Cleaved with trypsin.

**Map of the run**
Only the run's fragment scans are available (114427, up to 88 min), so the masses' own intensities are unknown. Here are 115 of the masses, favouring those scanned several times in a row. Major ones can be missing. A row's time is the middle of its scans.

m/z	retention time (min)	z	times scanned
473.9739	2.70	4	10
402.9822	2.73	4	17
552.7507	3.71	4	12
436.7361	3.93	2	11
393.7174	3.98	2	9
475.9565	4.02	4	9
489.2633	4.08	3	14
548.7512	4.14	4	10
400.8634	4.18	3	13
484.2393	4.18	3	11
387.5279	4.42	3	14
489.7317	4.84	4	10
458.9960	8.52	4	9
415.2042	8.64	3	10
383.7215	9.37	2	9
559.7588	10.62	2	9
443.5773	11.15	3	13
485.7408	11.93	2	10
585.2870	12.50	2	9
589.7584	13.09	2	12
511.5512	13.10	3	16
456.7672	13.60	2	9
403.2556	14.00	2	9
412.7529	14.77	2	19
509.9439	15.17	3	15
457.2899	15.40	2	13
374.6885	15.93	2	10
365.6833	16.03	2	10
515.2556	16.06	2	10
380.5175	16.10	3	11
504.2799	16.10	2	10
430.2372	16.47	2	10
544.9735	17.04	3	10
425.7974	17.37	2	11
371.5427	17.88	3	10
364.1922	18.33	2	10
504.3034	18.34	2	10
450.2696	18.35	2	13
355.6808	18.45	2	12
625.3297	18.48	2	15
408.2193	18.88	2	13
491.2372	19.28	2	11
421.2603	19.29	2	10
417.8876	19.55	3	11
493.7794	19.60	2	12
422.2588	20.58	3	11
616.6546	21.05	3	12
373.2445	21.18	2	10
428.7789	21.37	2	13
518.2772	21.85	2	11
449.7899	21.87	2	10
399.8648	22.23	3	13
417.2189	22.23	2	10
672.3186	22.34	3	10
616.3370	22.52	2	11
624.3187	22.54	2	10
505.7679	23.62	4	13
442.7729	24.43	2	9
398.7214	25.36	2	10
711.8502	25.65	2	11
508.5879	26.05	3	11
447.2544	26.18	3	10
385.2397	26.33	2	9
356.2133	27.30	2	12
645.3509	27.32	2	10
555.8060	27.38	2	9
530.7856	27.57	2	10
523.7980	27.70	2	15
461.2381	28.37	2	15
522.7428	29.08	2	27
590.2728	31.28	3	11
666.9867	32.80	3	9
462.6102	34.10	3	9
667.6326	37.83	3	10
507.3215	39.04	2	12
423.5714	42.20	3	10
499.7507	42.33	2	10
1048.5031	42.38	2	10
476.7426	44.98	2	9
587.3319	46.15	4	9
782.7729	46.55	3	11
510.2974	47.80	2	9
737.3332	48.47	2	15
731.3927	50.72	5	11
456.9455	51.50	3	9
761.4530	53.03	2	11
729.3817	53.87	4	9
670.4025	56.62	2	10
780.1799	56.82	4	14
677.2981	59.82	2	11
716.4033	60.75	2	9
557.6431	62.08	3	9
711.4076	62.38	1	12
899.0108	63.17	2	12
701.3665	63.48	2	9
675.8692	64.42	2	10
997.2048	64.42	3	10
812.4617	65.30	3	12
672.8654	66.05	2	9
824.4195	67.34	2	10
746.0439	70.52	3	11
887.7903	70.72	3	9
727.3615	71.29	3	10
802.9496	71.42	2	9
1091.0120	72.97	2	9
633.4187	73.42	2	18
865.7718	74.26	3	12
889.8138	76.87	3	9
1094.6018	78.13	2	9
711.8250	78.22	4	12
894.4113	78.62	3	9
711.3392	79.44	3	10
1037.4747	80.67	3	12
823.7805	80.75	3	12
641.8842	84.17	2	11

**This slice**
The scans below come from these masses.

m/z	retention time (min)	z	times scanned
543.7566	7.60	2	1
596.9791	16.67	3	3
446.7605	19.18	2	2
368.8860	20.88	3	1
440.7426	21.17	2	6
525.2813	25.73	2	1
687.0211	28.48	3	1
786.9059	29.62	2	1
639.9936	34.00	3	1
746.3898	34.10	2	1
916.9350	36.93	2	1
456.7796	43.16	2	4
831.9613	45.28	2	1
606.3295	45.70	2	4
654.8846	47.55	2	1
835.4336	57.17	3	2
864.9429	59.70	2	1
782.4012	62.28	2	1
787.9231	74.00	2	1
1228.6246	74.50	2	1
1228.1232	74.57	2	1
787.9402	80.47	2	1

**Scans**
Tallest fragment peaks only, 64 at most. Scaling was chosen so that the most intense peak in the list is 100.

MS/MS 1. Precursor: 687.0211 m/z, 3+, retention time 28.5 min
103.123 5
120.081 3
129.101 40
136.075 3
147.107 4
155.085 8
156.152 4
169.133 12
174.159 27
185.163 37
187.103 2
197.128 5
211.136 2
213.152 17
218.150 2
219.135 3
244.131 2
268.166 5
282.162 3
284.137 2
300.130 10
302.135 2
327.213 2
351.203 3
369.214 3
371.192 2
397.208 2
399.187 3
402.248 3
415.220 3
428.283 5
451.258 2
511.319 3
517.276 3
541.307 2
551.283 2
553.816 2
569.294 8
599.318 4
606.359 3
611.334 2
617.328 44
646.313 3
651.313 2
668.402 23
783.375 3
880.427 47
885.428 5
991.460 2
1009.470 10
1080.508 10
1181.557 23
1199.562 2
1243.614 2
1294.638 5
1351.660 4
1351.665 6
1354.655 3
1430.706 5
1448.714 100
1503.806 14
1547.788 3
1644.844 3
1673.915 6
Labelled peaks: 402.248 -> y3, 517.276 -> y4, 646.313 -> y5, 783.375 -> y6, 880.427 -> y7, 1009.470 -> y8, 1080.508 -> y9, 1181.557 -> y10, 1294.638 -> y11, 1351.660 -> y12, 1448.714 -> y13, 1547.788 -> y14, 1644.844 -> y15, 415.220 -> b4, 611.334 -> b6, 991.460 -> y8-H2O, 1430.706 -> y13-H2O, 397.208 -> b4-H2O, 185.163 -> a2, 169.133 -> internal-PV-CO, 197.128 -> internal-PV, 268.166 -> internal-PGI, 302.135 -> internal-VSD, 351.203 -> internal-PVPG, 369.214 -> internal-PGIT, 399.187 -> internal-VSDP, 569.294 -> internal-PGITAE
First choice: LVSDPVPGITAEPHEDNLR
Estimated probability: 0.99
Alternative assignments: none found

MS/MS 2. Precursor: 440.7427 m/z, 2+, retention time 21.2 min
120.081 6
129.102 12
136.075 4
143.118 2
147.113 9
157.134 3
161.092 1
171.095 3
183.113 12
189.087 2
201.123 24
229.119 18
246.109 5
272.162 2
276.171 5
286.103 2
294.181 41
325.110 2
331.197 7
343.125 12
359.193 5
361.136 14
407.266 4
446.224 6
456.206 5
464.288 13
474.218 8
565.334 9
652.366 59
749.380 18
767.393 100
Labelled peaks: 147.113 -> y1, 294.181 -> y2, 407.266 -> y3, 464.288 -> y4, 565.334 -> y5, 652.366 -> y6, 767.393 -> y7, 229.119 -> b2, 474.218 -> b5, 129.102 -> y1-H2O, 276.171 -> y2-H2O, 749.380 -> y7-H2O, 456.206 -> b5-H2O, 201.123 -> a2, 446.224 -> a5, 161.092 -> internal-ST-CO, 189.087 -> internal-ST, 246.109 -> internal-STG, 272.162 -> internal-TGI, 359.193 -> internal-STGI, 361.136 -> internal-DSTG, 120.081 -> F immonium
First choice: IDSTGIFK
Estimated probability: 0.99
Alternative assignments: none found

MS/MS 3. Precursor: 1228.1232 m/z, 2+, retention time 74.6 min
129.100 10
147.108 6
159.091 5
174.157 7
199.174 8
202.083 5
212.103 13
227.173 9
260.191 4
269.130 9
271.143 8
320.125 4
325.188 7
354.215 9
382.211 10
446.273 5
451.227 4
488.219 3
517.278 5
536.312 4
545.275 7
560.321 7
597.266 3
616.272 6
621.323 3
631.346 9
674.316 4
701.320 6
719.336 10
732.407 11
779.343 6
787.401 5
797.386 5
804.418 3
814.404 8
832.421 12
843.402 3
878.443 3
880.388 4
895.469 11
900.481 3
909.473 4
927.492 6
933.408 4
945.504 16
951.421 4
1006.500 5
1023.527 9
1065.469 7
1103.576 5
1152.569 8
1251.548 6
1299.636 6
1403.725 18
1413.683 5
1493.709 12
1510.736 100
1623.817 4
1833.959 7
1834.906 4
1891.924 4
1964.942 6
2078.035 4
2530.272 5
Labelled peaks: 446.273 -> y3, 560.321 -> y4, 732.407 -> y6, 895.469 -> y7, 1023.527 -> y8, 1152.569 -> y9, 1299.636 -> y10, 1413.683 -> y11, 1510.736 -> y12, 1623.817 -> y13, 1834.906 -> y15, 1891.924 -> y16, 227.173 -> b2, 621.323 -> b6, 832.421 -> b8, 945.504 -> b9, 878.443 -> y7-NH3, 1006.500 -> y8-NH3, 1493.709 -> y12-NH3, 814.404 -> b8-H2O, 927.492 -> b9-H2O, 212.103 -> internal-PN, 325.188 -> internal-PNI, 382.211 -> internal-GPNI, 616.272 -> internal-PNFEQ, 159.091 -> W immonium
First choice: ILSSYGPNIPNFEQYTANWLK
Estimated probability: 0.99
Alternative assignments: none found

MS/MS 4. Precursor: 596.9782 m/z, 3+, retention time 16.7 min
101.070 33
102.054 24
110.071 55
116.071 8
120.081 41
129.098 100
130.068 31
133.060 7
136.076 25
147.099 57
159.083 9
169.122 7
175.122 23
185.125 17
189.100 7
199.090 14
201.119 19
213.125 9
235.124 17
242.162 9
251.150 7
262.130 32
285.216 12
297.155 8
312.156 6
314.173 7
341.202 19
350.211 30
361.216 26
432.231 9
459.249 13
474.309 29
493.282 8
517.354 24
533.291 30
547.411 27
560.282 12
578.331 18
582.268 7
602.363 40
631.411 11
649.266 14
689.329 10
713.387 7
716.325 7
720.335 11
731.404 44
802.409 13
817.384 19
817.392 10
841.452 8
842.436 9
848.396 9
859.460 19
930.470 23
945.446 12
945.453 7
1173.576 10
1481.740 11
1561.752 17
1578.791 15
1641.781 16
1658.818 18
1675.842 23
Labelled peaks: 175.122 -> y1, 361.216 -> y3, 474.309 -> y4, 602.363 -> y5, 731.404 -> y6, 859.460 -> y7, 1481.740 -> y12, 1578.791 -> y13, 1675.842 -> y14, 802.409 -> b7, 930.470 -> b8, 713.387 -> y6-H2O, 841.452 -> y7-H2O, 842.436 -> y7-NH3, 1561.752 -> y13-NH3, 1658.818 -> y14-NH3, 560.282 -> internal-PPHLD, 689.329 -> internal-PPHLDE, 720.335 -> internal-PHLDEQ, 101.070 -> Q immonium, 102.054 -> E immonium, 110.071 -> H immonium
First choice: LPPHLDEQQEQLVSR
Estimated probability: 0.98
Alternative assignments: none found

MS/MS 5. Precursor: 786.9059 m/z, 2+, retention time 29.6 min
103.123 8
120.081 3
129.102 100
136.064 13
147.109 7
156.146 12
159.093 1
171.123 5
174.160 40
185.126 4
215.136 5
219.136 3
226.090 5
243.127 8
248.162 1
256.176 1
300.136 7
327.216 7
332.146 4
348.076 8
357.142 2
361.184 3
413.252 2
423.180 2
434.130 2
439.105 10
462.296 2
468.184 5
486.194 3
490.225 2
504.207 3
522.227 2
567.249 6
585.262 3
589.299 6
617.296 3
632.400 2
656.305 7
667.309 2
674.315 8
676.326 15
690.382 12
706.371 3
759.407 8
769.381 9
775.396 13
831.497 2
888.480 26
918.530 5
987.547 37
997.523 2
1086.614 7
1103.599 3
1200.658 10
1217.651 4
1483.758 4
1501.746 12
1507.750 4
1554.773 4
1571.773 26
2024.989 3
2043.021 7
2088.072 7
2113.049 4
Labelled peaks: 361.184 -> y3, 490.225 -> y4, 589.299 -> y5, 676.326 -> y6, 775.396 -> y7, 888.480 -> y8, 987.547 -> y9, 1086.614 -> y10, 1200.658 -> y11, 486.194 -> b4, 585.262 -> b5, 468.184 -> b4-H2O, 567.249 -> b5-H2O, 667.309 -> b6-NH3
First choice: ENQNVVLVSVEGER as its M+1 isotope
Estimated probability: 0.99
Alternative assignments: none found

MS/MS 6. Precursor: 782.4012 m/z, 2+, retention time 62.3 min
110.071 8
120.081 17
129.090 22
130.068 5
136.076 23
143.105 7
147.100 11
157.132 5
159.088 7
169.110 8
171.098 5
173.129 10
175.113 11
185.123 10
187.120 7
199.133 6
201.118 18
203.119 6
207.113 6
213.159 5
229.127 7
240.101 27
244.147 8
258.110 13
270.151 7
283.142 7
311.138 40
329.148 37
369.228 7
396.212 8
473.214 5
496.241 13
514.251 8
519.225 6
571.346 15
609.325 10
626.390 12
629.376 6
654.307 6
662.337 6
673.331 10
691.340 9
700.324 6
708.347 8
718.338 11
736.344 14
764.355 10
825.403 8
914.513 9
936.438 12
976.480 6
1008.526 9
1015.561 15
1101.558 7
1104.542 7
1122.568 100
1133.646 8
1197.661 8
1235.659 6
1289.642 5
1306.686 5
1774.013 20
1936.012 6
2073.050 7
Labelled peaks: 496.241 -> y4, 609.325 -> y5, 825.403 -> y7, 1122.568 -> y10, 1235.659 -> y11, 1306.686 -> y12, 258.110 -> b2, 329.148 -> b3, 240.101 -> b2-H2O, 311.138 -> b3-H2O, 514.251 -> internal-PSITD, 120.081 -> F immonium
First choice: EQAIPSITDIFSDK
Estimated probability: 0.90
Alternative assignments: none found

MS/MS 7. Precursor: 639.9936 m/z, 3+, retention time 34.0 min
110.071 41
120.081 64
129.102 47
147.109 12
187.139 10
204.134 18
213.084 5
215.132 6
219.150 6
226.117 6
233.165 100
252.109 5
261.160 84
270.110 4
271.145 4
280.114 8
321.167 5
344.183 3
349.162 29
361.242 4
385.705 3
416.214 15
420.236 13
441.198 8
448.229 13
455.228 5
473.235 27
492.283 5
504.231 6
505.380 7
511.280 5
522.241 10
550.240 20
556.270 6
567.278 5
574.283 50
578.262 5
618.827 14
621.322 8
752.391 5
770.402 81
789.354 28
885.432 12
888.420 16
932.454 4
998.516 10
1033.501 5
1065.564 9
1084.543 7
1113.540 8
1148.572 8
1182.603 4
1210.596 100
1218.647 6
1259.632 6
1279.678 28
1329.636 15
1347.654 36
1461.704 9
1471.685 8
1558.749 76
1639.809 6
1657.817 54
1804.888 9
Labelled peaks: 204.134 -> y2, 416.214 -> y4, 473.235 -> y5, 574.283 -> y6, 770.402 -> y8, 385.705 -> y8 2+, 885.432 -> y9, 998.516 -> y10, 1113.540 -> y11, 1210.596 -> y12, 1347.654 -> y13, 1461.704 -> y14, 1558.749 -> y15, 1657.817 -> y16, 1804.888 -> y17, 261.160 -> b2, 1148.572 -> b10, 129.102 -> y1-H2O, 455.228 -> y5-H2O, 556.270 -> y6-H2O, 752.391 -> y8-H2O, 1329.636 -> y13-H2O, 1639.809 -> y16-H2O, 233.165 -> a2, 252.109 -> internal-NH, 270.110 -> internal-GPD, 349.162 -> internal-PNH, 441.198 -> internal-PDID, 448.229 -> internal-VPNH, 567.278 -> internal-PVTGPD, 110.071 -> H immonium, 120.081 -> F immonium
First choice: LFVPNHPDIDPVTGPDGK
Estimated probability: 0.99
Alternative assignments: none found

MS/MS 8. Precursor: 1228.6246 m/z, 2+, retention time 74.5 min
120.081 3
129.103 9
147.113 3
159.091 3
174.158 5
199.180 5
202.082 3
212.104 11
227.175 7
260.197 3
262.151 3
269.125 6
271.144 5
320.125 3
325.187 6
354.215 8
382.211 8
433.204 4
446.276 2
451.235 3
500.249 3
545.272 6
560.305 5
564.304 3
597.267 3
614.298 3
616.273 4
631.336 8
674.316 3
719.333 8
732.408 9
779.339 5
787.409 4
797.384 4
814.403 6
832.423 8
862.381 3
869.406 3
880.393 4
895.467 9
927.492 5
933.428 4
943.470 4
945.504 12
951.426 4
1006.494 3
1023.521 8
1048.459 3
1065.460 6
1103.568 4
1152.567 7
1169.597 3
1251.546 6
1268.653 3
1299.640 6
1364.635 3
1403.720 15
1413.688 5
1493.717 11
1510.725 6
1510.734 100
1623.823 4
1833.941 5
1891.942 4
Labelled peaks: 147.113 -> y1, 260.197 -> y2, 446.276 -> y3, 732.408 -> y6, 895.467 -> y7, 1023.521 -> y8, 1152.567 -> y9, 1299.640 -> y10, 1413.688 -> y11, 1510.734 -> y12, 1623.823 -> y13, 1891.942 -> y16, 227.175 -> b2, 564.304 -> b5, 832.423 -> b8, 945.504 -> b9, 129.103 -> y1-H2O, 1006.494 -> y8-NH3, 1493.717 -> y12-NH3, 814.403 -> b8-H2O, 927.492 -> b9-H2O, 199.180 -> a2, 212.104 -> internal-PN, 269.125 -> internal-GPN, 325.187 -> internal-PNI, 382.211 -> internal-GPNI, 616.273 -> internal-PNFEQ, 779.339 -> internal-PNFEQY, 120.081 -> F immonium, 159.091 -> W immonium
First choice: ILSSYGPNIPNFEQYTANWLK as its M+1 isotope
Estimated probability: 0.99
Alternative assignments: none found

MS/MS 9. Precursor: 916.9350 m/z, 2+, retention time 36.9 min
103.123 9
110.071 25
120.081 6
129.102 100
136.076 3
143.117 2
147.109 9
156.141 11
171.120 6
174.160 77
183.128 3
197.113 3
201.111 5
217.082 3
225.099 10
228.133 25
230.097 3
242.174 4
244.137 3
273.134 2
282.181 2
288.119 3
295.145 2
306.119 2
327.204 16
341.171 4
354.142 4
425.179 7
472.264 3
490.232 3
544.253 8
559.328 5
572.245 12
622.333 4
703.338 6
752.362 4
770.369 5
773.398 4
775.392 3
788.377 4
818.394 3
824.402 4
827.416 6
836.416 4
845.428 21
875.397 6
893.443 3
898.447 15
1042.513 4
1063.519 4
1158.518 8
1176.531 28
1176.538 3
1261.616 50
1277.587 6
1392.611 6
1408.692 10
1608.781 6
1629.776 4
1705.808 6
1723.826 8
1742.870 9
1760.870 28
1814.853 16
Labelled peaks: 559.328 -> y5, 1063.519 -> y9, 1261.616 -> y11, 1408.692 -> y12, 1608.781 -> y14, 225.099 -> b2, 354.142 -> b3, 425.179 -> b4, 572.245 -> b5, 544.253 -> a5, 288.119 -> internal-SEA, 110.071 -> H immonium, 120.081 -> F immonium
First choice: HSEAFPTNFQDLEAAR
Estimated probability: 0.70
Alternative assignments: none found

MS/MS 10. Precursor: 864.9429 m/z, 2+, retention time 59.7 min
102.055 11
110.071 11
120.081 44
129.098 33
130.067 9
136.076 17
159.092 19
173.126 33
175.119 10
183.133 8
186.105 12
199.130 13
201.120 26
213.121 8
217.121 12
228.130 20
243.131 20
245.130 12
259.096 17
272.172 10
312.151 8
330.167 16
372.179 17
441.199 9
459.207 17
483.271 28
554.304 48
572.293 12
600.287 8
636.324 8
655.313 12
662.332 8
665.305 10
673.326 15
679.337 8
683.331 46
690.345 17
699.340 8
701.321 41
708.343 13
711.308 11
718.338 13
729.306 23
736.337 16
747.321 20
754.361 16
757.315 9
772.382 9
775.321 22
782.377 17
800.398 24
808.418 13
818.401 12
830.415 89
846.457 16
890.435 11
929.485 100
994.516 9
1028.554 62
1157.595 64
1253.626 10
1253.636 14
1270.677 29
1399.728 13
Labelled peaks: 175.119 -> y1, 272.172 -> y2, 483.271 -> y4, 554.304 -> y5, 830.415 -> y7, 929.485 -> y8, 1028.554 -> y9, 1157.595 -> y10, 1270.677 -> y11, 1399.728 -> y12, 330.167 -> b3, 459.207 -> b4, 572.293 -> b5, 800.398 -> b7, 312.151 -> b3-H2O, 441.199 -> b4-H2O, 683.331 -> b6-H2O, 173.126 -> a2, 372.179 -> internal-LEE, 102.055 -> E immonium, 120.081 -> F immonium
First choice: SLEELEVVFEAPNPR
Estimated probability: 0.99
Alternative assignments: none found

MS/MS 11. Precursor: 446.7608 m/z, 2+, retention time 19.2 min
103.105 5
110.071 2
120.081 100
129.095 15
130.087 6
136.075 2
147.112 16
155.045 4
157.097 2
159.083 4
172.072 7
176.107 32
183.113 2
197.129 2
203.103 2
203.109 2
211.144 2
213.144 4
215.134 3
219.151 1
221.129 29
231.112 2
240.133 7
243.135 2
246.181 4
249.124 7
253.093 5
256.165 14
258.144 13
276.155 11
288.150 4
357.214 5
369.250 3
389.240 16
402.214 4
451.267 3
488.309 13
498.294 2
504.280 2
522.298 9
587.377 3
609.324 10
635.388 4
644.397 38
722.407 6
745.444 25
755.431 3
Labelled peaks: 147.112 -> y1, 276.155 -> y2, 389.240 -> y3, 488.309 -> y4, 587.377 -> y5, 644.397 -> y6, 745.444 -> y7, 249.124 -> b2, 504.280 -> b5, 130.087 -> y1-NH3, 258.144 -> y2-H2O, 231.112 -> b2-H2O, 221.129 -> a2, 157.097 -> internal-GV, 243.135 -> internal-LE, 256.165 -> internal-GVV, 357.214 -> internal-TGVV, 369.250 -> internal-GVVL, 120.081 -> F immonium
First choice: FTGVVLEK
Estimated probability: 0.99
Alternative assignments: none found

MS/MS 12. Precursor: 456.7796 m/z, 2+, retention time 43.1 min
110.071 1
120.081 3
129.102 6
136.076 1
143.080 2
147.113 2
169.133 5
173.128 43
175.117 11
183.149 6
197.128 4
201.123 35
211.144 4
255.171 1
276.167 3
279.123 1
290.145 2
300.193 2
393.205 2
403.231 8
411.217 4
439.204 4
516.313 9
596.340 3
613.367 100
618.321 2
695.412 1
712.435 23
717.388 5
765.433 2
Labelled peaks: 175.117 -> y1, 290.145 -> y2, 403.231 -> y3, 516.313 -> y4, 613.367 -> y5, 712.435 -> y6, 201.123 -> b2, 300.193 -> b3, 596.340 -> y5-NH3, 695.412 -> y6-NH3, 173.128 -> a2, 169.133 -> internal-VP-CO, 183.149 -> internal-PL-CO, 197.128 -> internal-VP, 211.144 -> internal-PL
First choice: SIVPLLDR
Estimated probability: 0.99
Alternative assignments: none found

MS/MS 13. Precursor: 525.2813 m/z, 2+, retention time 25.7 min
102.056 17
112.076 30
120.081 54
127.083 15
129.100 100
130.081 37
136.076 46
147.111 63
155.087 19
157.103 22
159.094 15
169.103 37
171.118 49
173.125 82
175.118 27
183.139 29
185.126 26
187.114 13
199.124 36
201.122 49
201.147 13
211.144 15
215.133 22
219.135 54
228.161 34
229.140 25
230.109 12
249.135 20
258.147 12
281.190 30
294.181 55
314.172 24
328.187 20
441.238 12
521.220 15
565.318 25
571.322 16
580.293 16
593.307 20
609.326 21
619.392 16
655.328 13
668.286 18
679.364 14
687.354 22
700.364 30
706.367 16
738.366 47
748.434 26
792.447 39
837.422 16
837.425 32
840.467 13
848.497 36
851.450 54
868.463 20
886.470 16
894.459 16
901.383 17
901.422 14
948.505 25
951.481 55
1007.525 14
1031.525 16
Labelled peaks: 147.111 -> y1, 294.181 -> y2, 609.326 -> y5, 738.366 -> y6, 851.450 -> y7, 948.505 -> y8, 441.238 -> b4, 102.056 -> E immonium, 120.081 -> F immonium
First choice: TPLETVDFK
Estimated probability: 0.99
Alternative assignments: none found

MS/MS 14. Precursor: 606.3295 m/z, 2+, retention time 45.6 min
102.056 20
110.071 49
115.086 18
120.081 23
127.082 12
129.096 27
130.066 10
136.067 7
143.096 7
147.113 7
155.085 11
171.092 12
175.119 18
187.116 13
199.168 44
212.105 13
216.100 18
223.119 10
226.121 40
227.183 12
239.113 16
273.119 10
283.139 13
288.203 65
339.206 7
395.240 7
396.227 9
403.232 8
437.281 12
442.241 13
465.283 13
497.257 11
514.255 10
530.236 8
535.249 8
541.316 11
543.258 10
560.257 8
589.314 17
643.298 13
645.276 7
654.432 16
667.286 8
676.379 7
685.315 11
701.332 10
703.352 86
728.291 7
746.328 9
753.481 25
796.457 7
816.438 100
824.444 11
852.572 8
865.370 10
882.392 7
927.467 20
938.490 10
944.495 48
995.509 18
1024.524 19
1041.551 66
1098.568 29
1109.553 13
Labelled peaks: 175.119 -> y1, 288.203 -> y2, 403.232 -> y3, 589.314 -> y4, 703.352 -> y5, 816.438 -> y6, 944.495 -> y7, 1041.551 -> y8, 1098.568 -> y9, 396.227 -> b4, 927.467 -> y7-NH3, 1024.524 -> y8-NH3, 226.121 -> internal-PQ, 283.139 -> internal-GPQ, 339.206 -> internal-PQI
First choice: LGPQINWDLR
Estimated probability: 0.99
Alternative assignments: none found

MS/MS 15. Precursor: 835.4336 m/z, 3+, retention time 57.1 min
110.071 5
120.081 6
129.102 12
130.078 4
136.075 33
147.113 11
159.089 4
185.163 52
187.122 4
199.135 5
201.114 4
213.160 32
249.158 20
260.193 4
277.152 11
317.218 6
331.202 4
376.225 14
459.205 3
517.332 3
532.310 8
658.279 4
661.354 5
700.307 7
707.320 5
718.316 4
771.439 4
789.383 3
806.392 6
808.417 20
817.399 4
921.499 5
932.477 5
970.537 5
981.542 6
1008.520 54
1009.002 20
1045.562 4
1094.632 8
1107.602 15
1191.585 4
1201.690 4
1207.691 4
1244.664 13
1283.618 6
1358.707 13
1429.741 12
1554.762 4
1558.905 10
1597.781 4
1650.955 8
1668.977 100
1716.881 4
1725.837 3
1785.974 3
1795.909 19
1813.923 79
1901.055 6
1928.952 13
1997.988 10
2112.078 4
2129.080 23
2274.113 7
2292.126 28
Labelled peaks: 147.113 -> y1, 260.193 -> y2, 317.218 -> y3, 532.310 -> y5, 661.354 -> y6, 808.417 -> y7, 921.499 -> y8, 1107.602 -> y10, 1244.664 -> y11, 1358.707 -> y12, 1429.741 -> y13, 1716.881 -> y15, 1813.923 -> y16, 1928.952 -> y17, 2129.080 -> y19, 2292.126 -> y20, 213.160 -> b2, 376.225 -> b3, 129.102 -> y1-H2O, 1795.909 -> y16-H2O, 1997.988 -> y18-H2O, 2274.113 -> y20-H2O, 185.163 -> a2, 110.071 -> H immonium, 120.081 -> F immonium, 136.075 -> Y immonium, 159.089 -> W immonium
First choice: VIYLSDPTWANHVSIFESQGLK
Estimated probability: 0.99
Alternative assignments: none found

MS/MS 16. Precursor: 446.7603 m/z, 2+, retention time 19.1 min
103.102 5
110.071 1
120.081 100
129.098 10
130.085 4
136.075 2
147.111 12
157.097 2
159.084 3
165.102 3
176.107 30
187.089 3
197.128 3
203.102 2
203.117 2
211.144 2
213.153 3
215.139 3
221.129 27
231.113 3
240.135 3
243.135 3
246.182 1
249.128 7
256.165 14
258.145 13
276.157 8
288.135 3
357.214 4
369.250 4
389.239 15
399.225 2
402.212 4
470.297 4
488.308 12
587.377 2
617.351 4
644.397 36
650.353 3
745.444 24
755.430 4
Same precursor as scan 11 and at about the same time. The peaks in common include that scan's y1, y2, y3, y4, y5, y6 and y7.
Labelled peaks: 147.111 -> y1, 276.157 -> y2, 389.239 -> y3, 488.308 -> y4, 587.377 -> y5, 644.397 -> y6, 745.444 -> y7, 130.085 -> y1-NH3, 258.145 -> y2-H2O, 470.297 -> y4-H2O, 231.113 -> b2-H2O, 288.135 -> b3-H2O, 221.129 -> a2, 157.097 -> internal-GV, 215.139 -> internal-LE-CO, 243.135 -> internal-LE, 256.165 -> internal-GVV, 357.214 -> internal-TGVV, 369.250 -> internal-GVVL, 120.081 -> F immonium
First choice: FTGVVLEK
Estimated probability: 0.99
Alternative assignments: none found

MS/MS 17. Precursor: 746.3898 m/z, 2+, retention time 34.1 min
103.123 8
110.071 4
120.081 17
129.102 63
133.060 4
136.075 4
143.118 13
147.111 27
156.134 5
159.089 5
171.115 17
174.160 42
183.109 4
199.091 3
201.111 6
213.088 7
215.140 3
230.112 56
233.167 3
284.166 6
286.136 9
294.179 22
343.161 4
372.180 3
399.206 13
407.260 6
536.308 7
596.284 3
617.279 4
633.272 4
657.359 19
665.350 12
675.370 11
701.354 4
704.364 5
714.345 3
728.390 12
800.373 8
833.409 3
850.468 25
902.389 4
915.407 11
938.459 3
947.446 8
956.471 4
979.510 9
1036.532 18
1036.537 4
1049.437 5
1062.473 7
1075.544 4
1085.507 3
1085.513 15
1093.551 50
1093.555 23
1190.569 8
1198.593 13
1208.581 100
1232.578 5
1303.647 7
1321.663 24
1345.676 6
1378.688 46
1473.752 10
Labelled peaks: 147.111 -> y1, 294.179 -> y2, 536.308 -> y4, 665.350 -> y5, 850.468 -> y7, 979.510 -> y8, 1036.532 -> y9, 1093.551 -> y10, 1208.581 -> y11, 1321.663 -> y12, 1378.688 -> y13, 171.115 -> b2, 956.471 -> b10, 1085.513 -> b11, 1198.593 -> b12, 1345.676 -> b13, 129.102 -> y1-H2O, 1075.544 -> y10-H2O, 1190.569 -> y11-H2O, 596.284 -> y11-NH3 2+, 1303.647 -> y12-H2O, 938.459 -> b10-H2O, 143.118 -> a2, 343.161 -> internal-GIDG, 120.081 -> F immonium
First choice: LGIDGGEGKEELFK
Estimated probability: 0.99
Alternative assignments: none found

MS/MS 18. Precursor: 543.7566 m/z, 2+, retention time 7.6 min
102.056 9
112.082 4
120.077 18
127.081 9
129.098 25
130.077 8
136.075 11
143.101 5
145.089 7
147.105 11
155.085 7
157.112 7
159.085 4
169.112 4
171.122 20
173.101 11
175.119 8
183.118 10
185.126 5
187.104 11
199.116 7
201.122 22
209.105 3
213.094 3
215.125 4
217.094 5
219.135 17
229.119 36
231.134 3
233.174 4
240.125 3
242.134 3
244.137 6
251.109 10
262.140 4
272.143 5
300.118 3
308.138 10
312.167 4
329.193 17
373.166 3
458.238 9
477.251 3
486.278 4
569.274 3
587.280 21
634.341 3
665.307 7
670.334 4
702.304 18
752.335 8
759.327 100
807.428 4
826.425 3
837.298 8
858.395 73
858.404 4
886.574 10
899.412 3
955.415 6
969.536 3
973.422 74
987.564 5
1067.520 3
Labelled peaks: 175.119 -> y1, 329.193 -> y3, 458.238 -> y4, 587.280 -> y5, 702.304 -> y6, 759.327 -> y7, 858.395 -> y8, 973.422 -> y9, 229.119 -> b2, 312.167 -> y3-NH3, 569.274 -> y5-H2O, 955.415 -> y9-H2O, 201.122 -> a2, 102.056 -> E immonium
First choice: IDVGDEEGPR
Estimated probability: 0.99
Alternative assignments: none found

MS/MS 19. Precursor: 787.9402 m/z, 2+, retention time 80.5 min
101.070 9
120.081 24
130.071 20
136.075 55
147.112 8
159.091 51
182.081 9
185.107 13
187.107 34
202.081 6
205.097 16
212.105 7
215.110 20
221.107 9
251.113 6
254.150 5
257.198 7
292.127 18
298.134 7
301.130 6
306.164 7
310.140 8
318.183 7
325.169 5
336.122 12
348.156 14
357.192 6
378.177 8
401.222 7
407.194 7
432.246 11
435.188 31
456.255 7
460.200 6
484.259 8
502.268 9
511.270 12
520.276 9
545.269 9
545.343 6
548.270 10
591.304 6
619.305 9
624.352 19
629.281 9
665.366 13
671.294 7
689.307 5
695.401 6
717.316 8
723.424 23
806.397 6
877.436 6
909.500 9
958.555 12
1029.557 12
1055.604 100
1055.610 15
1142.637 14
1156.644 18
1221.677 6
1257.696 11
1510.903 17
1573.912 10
Labelled peaks: 147.112 -> y1, 545.343 -> y4, 958.555 -> y8, 1055.604 -> y9, 1156.644 -> y10, 1257.696 -> y11, 205.097 -> b2, 318.183 -> b3, 520.276 -> b5, 401.222 -> b4-H2O, 502.268 -> b5-H2O, 357.192 -> internal-LGW, 624.352 -> internal-PGLGWI, 120.081 -> F immonium, 159.091 -> W immonium
First choice: FGLTTPGLGWIVWK
Estimated probability: 0.99
Alternative assignments: none found

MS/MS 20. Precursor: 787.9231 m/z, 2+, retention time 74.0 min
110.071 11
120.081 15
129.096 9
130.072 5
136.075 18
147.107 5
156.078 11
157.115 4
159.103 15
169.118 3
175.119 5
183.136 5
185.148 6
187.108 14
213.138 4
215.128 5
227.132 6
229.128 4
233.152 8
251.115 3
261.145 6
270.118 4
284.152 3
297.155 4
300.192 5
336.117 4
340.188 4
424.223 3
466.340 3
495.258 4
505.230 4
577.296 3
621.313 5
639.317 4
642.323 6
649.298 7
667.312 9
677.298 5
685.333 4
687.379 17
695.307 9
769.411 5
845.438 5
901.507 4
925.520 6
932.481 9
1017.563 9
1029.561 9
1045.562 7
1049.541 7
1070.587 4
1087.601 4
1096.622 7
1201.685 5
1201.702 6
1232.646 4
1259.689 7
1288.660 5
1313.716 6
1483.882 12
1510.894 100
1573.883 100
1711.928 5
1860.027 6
Labelled peaks: 424.223 -> y4, 495.258 -> y5, 642.323 -> y6, 925.520 -> y9, 187.108 -> y2-NH3, 297.155 -> b4-H2O, 120.081 -> F immonium, 136.075 -> Y immonium
First choice: GGSLYGLGLIFAGYGK as its M+2 isotope
Estimated probability: 0.60
Alternative assignments: RGFSANSARLPGVSR (0.10)

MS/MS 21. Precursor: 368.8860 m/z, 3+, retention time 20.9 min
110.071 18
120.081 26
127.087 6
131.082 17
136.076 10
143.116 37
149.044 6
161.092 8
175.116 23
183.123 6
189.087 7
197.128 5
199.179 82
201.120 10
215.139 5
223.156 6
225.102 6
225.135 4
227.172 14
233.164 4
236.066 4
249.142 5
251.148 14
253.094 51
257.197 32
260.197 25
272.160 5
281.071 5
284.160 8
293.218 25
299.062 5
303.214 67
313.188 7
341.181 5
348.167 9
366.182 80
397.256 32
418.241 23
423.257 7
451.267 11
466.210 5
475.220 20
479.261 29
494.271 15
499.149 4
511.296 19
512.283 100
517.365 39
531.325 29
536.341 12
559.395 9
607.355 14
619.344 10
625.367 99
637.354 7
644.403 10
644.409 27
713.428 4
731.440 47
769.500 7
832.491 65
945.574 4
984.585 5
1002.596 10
Labelled peaks: 303.214 -> y2, 418.241 -> y3, 531.325 -> y4, 644.409 -> y5, 731.440 -> y6, 832.491 -> y7, 945.574 -> y8, 1002.596 -> y9, 272.160 -> b3, 713.428 -> y6-H2O, 984.585 -> y9-H2O, 131.082 -> a2
First choice: TGLTSLIDKR as its M+1 isotope
Estimated probability: 0.99
Alternative assignments: none found

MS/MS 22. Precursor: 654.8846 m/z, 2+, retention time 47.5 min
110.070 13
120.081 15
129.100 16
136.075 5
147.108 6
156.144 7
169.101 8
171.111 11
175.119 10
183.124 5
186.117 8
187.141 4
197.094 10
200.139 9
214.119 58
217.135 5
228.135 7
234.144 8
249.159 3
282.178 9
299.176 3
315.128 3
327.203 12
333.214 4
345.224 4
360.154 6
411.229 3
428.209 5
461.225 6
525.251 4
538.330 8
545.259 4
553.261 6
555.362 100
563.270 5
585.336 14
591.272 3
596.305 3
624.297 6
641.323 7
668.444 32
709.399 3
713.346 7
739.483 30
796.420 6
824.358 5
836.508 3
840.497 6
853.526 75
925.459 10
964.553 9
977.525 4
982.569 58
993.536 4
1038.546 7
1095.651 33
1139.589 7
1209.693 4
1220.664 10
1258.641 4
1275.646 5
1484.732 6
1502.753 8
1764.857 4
Labelled peaks: 175.119 -> y1, 345.224 -> y3, 555.362 -> y5, 668.444 -> y6, 739.483 -> y7, 853.526 -> y8, 982.569 -> y9, 1095.651 -> y10, 1209.693 -> y11, 214.119 -> b2, 327.203 -> b3, 641.323 -> b6, 964.553 -> b9, 538.330 -> y5-NH3, 197.094 -> b2-NH3, 553.261 -> b5-NH3, 624.297 -> b6-NH3, 171.111 -> internal-AV, 200.139 -> internal-NL-CO, 228.135 -> internal-NL, 315.128 -> internal-ENA
First choice: VNLENAIPIAVR
Estimated probability: 0.99
Alternative assignments: none found
Another precursor seems to contribute: TPFDPEHTIESTFQVSK (3+), giving 234.144 -> y2, 333.214 -> y3, 796.420 -> y7, 824.358 -> b7, 925.459 -> y8, 1038.546 -> y9, 1139.589 -> y10, 1502.753 -> y13

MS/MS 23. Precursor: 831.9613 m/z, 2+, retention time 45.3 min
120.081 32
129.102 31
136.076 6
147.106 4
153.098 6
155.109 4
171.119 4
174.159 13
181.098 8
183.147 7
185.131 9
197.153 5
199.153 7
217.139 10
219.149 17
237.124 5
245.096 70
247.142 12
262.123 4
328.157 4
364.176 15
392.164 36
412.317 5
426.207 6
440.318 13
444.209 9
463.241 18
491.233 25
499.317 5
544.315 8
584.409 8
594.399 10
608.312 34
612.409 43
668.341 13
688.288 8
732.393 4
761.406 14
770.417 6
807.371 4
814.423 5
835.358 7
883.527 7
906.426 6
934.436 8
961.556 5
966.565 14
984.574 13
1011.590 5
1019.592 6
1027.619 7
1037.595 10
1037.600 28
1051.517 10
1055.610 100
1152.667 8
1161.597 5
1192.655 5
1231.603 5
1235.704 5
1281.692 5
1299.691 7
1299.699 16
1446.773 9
Labelled peaks: 608.312 -> y5, 1051.517 -> y10, 612.409 -> b6, 883.527 -> b9, 984.574 -> b10, 1055.610 -> b11, 1152.667 -> b12, 1299.699 -> b13, 1446.773 -> b14, 544.315 -> y5-CH4SO, 594.399 -> b6-H2O, 966.565 -> b10-H2O, 1037.600 -> b11-H2O, 1235.704 -> b13-CH4SO, 1281.692 -> b13-H2O, 1027.619 -> a11, 219.149 -> internal-FV-CO, 245.096 -> internal-PM(+15.99), 247.142 -> internal-FV, 392.164 -> internal-PM(+15.99)F, 444.209 -> internal-PSSTA, 491.233 -> internal-PM(+15.99)FV, 120.081 -> F immonium
First choice: KVVITAPSSTAPM(+15.99)FVV
Estimated probability: 0.90
Alternative assignments: KVVITAPSSTAP(+15.99)MFVV (0.05)

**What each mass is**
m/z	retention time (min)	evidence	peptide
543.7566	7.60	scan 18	IDVGDEEGPR
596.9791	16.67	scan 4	LPPHLDEQQEQLVSR
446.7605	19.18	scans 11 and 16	FTGVVLEK
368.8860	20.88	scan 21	TGLTSLIDKR as its M+1 isotope
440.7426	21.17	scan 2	IDSTGIFK
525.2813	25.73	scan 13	TPLETVDFK
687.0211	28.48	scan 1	LVSDPVPGITAEPHEDNLR
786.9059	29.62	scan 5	ENQNVVLVSVEGER as its M+1 isotope
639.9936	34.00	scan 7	LFVPNHPDIDPVTGPDGK
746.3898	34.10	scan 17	LGIDGGEGKEELFK
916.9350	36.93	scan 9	HSEAFPTNFQDLEAAR (uncertain)
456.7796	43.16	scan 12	SIVPLLDR
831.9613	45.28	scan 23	KVVITAPSSTAPM(+15.99)FVV (site uncertain)
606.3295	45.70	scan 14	LGPQINWDLR
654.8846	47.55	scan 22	VNLENAIPIAVR
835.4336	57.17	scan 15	VIYLSDPTWANHVSIFESQGLK
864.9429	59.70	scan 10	SLEELEVVFEAPNPR
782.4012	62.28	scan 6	EQAIPSITDIFSDK
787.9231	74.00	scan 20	GGSLYGLGLIFAGYGK as its M+2 isotope (uncertain)
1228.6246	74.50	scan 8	ILSSYGPNIPNFEQYTANWLK as its M+1 isotope
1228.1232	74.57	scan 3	ILSSYGPNIPNFEQYTANWLK
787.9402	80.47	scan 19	FGLTTPGLGWIVWK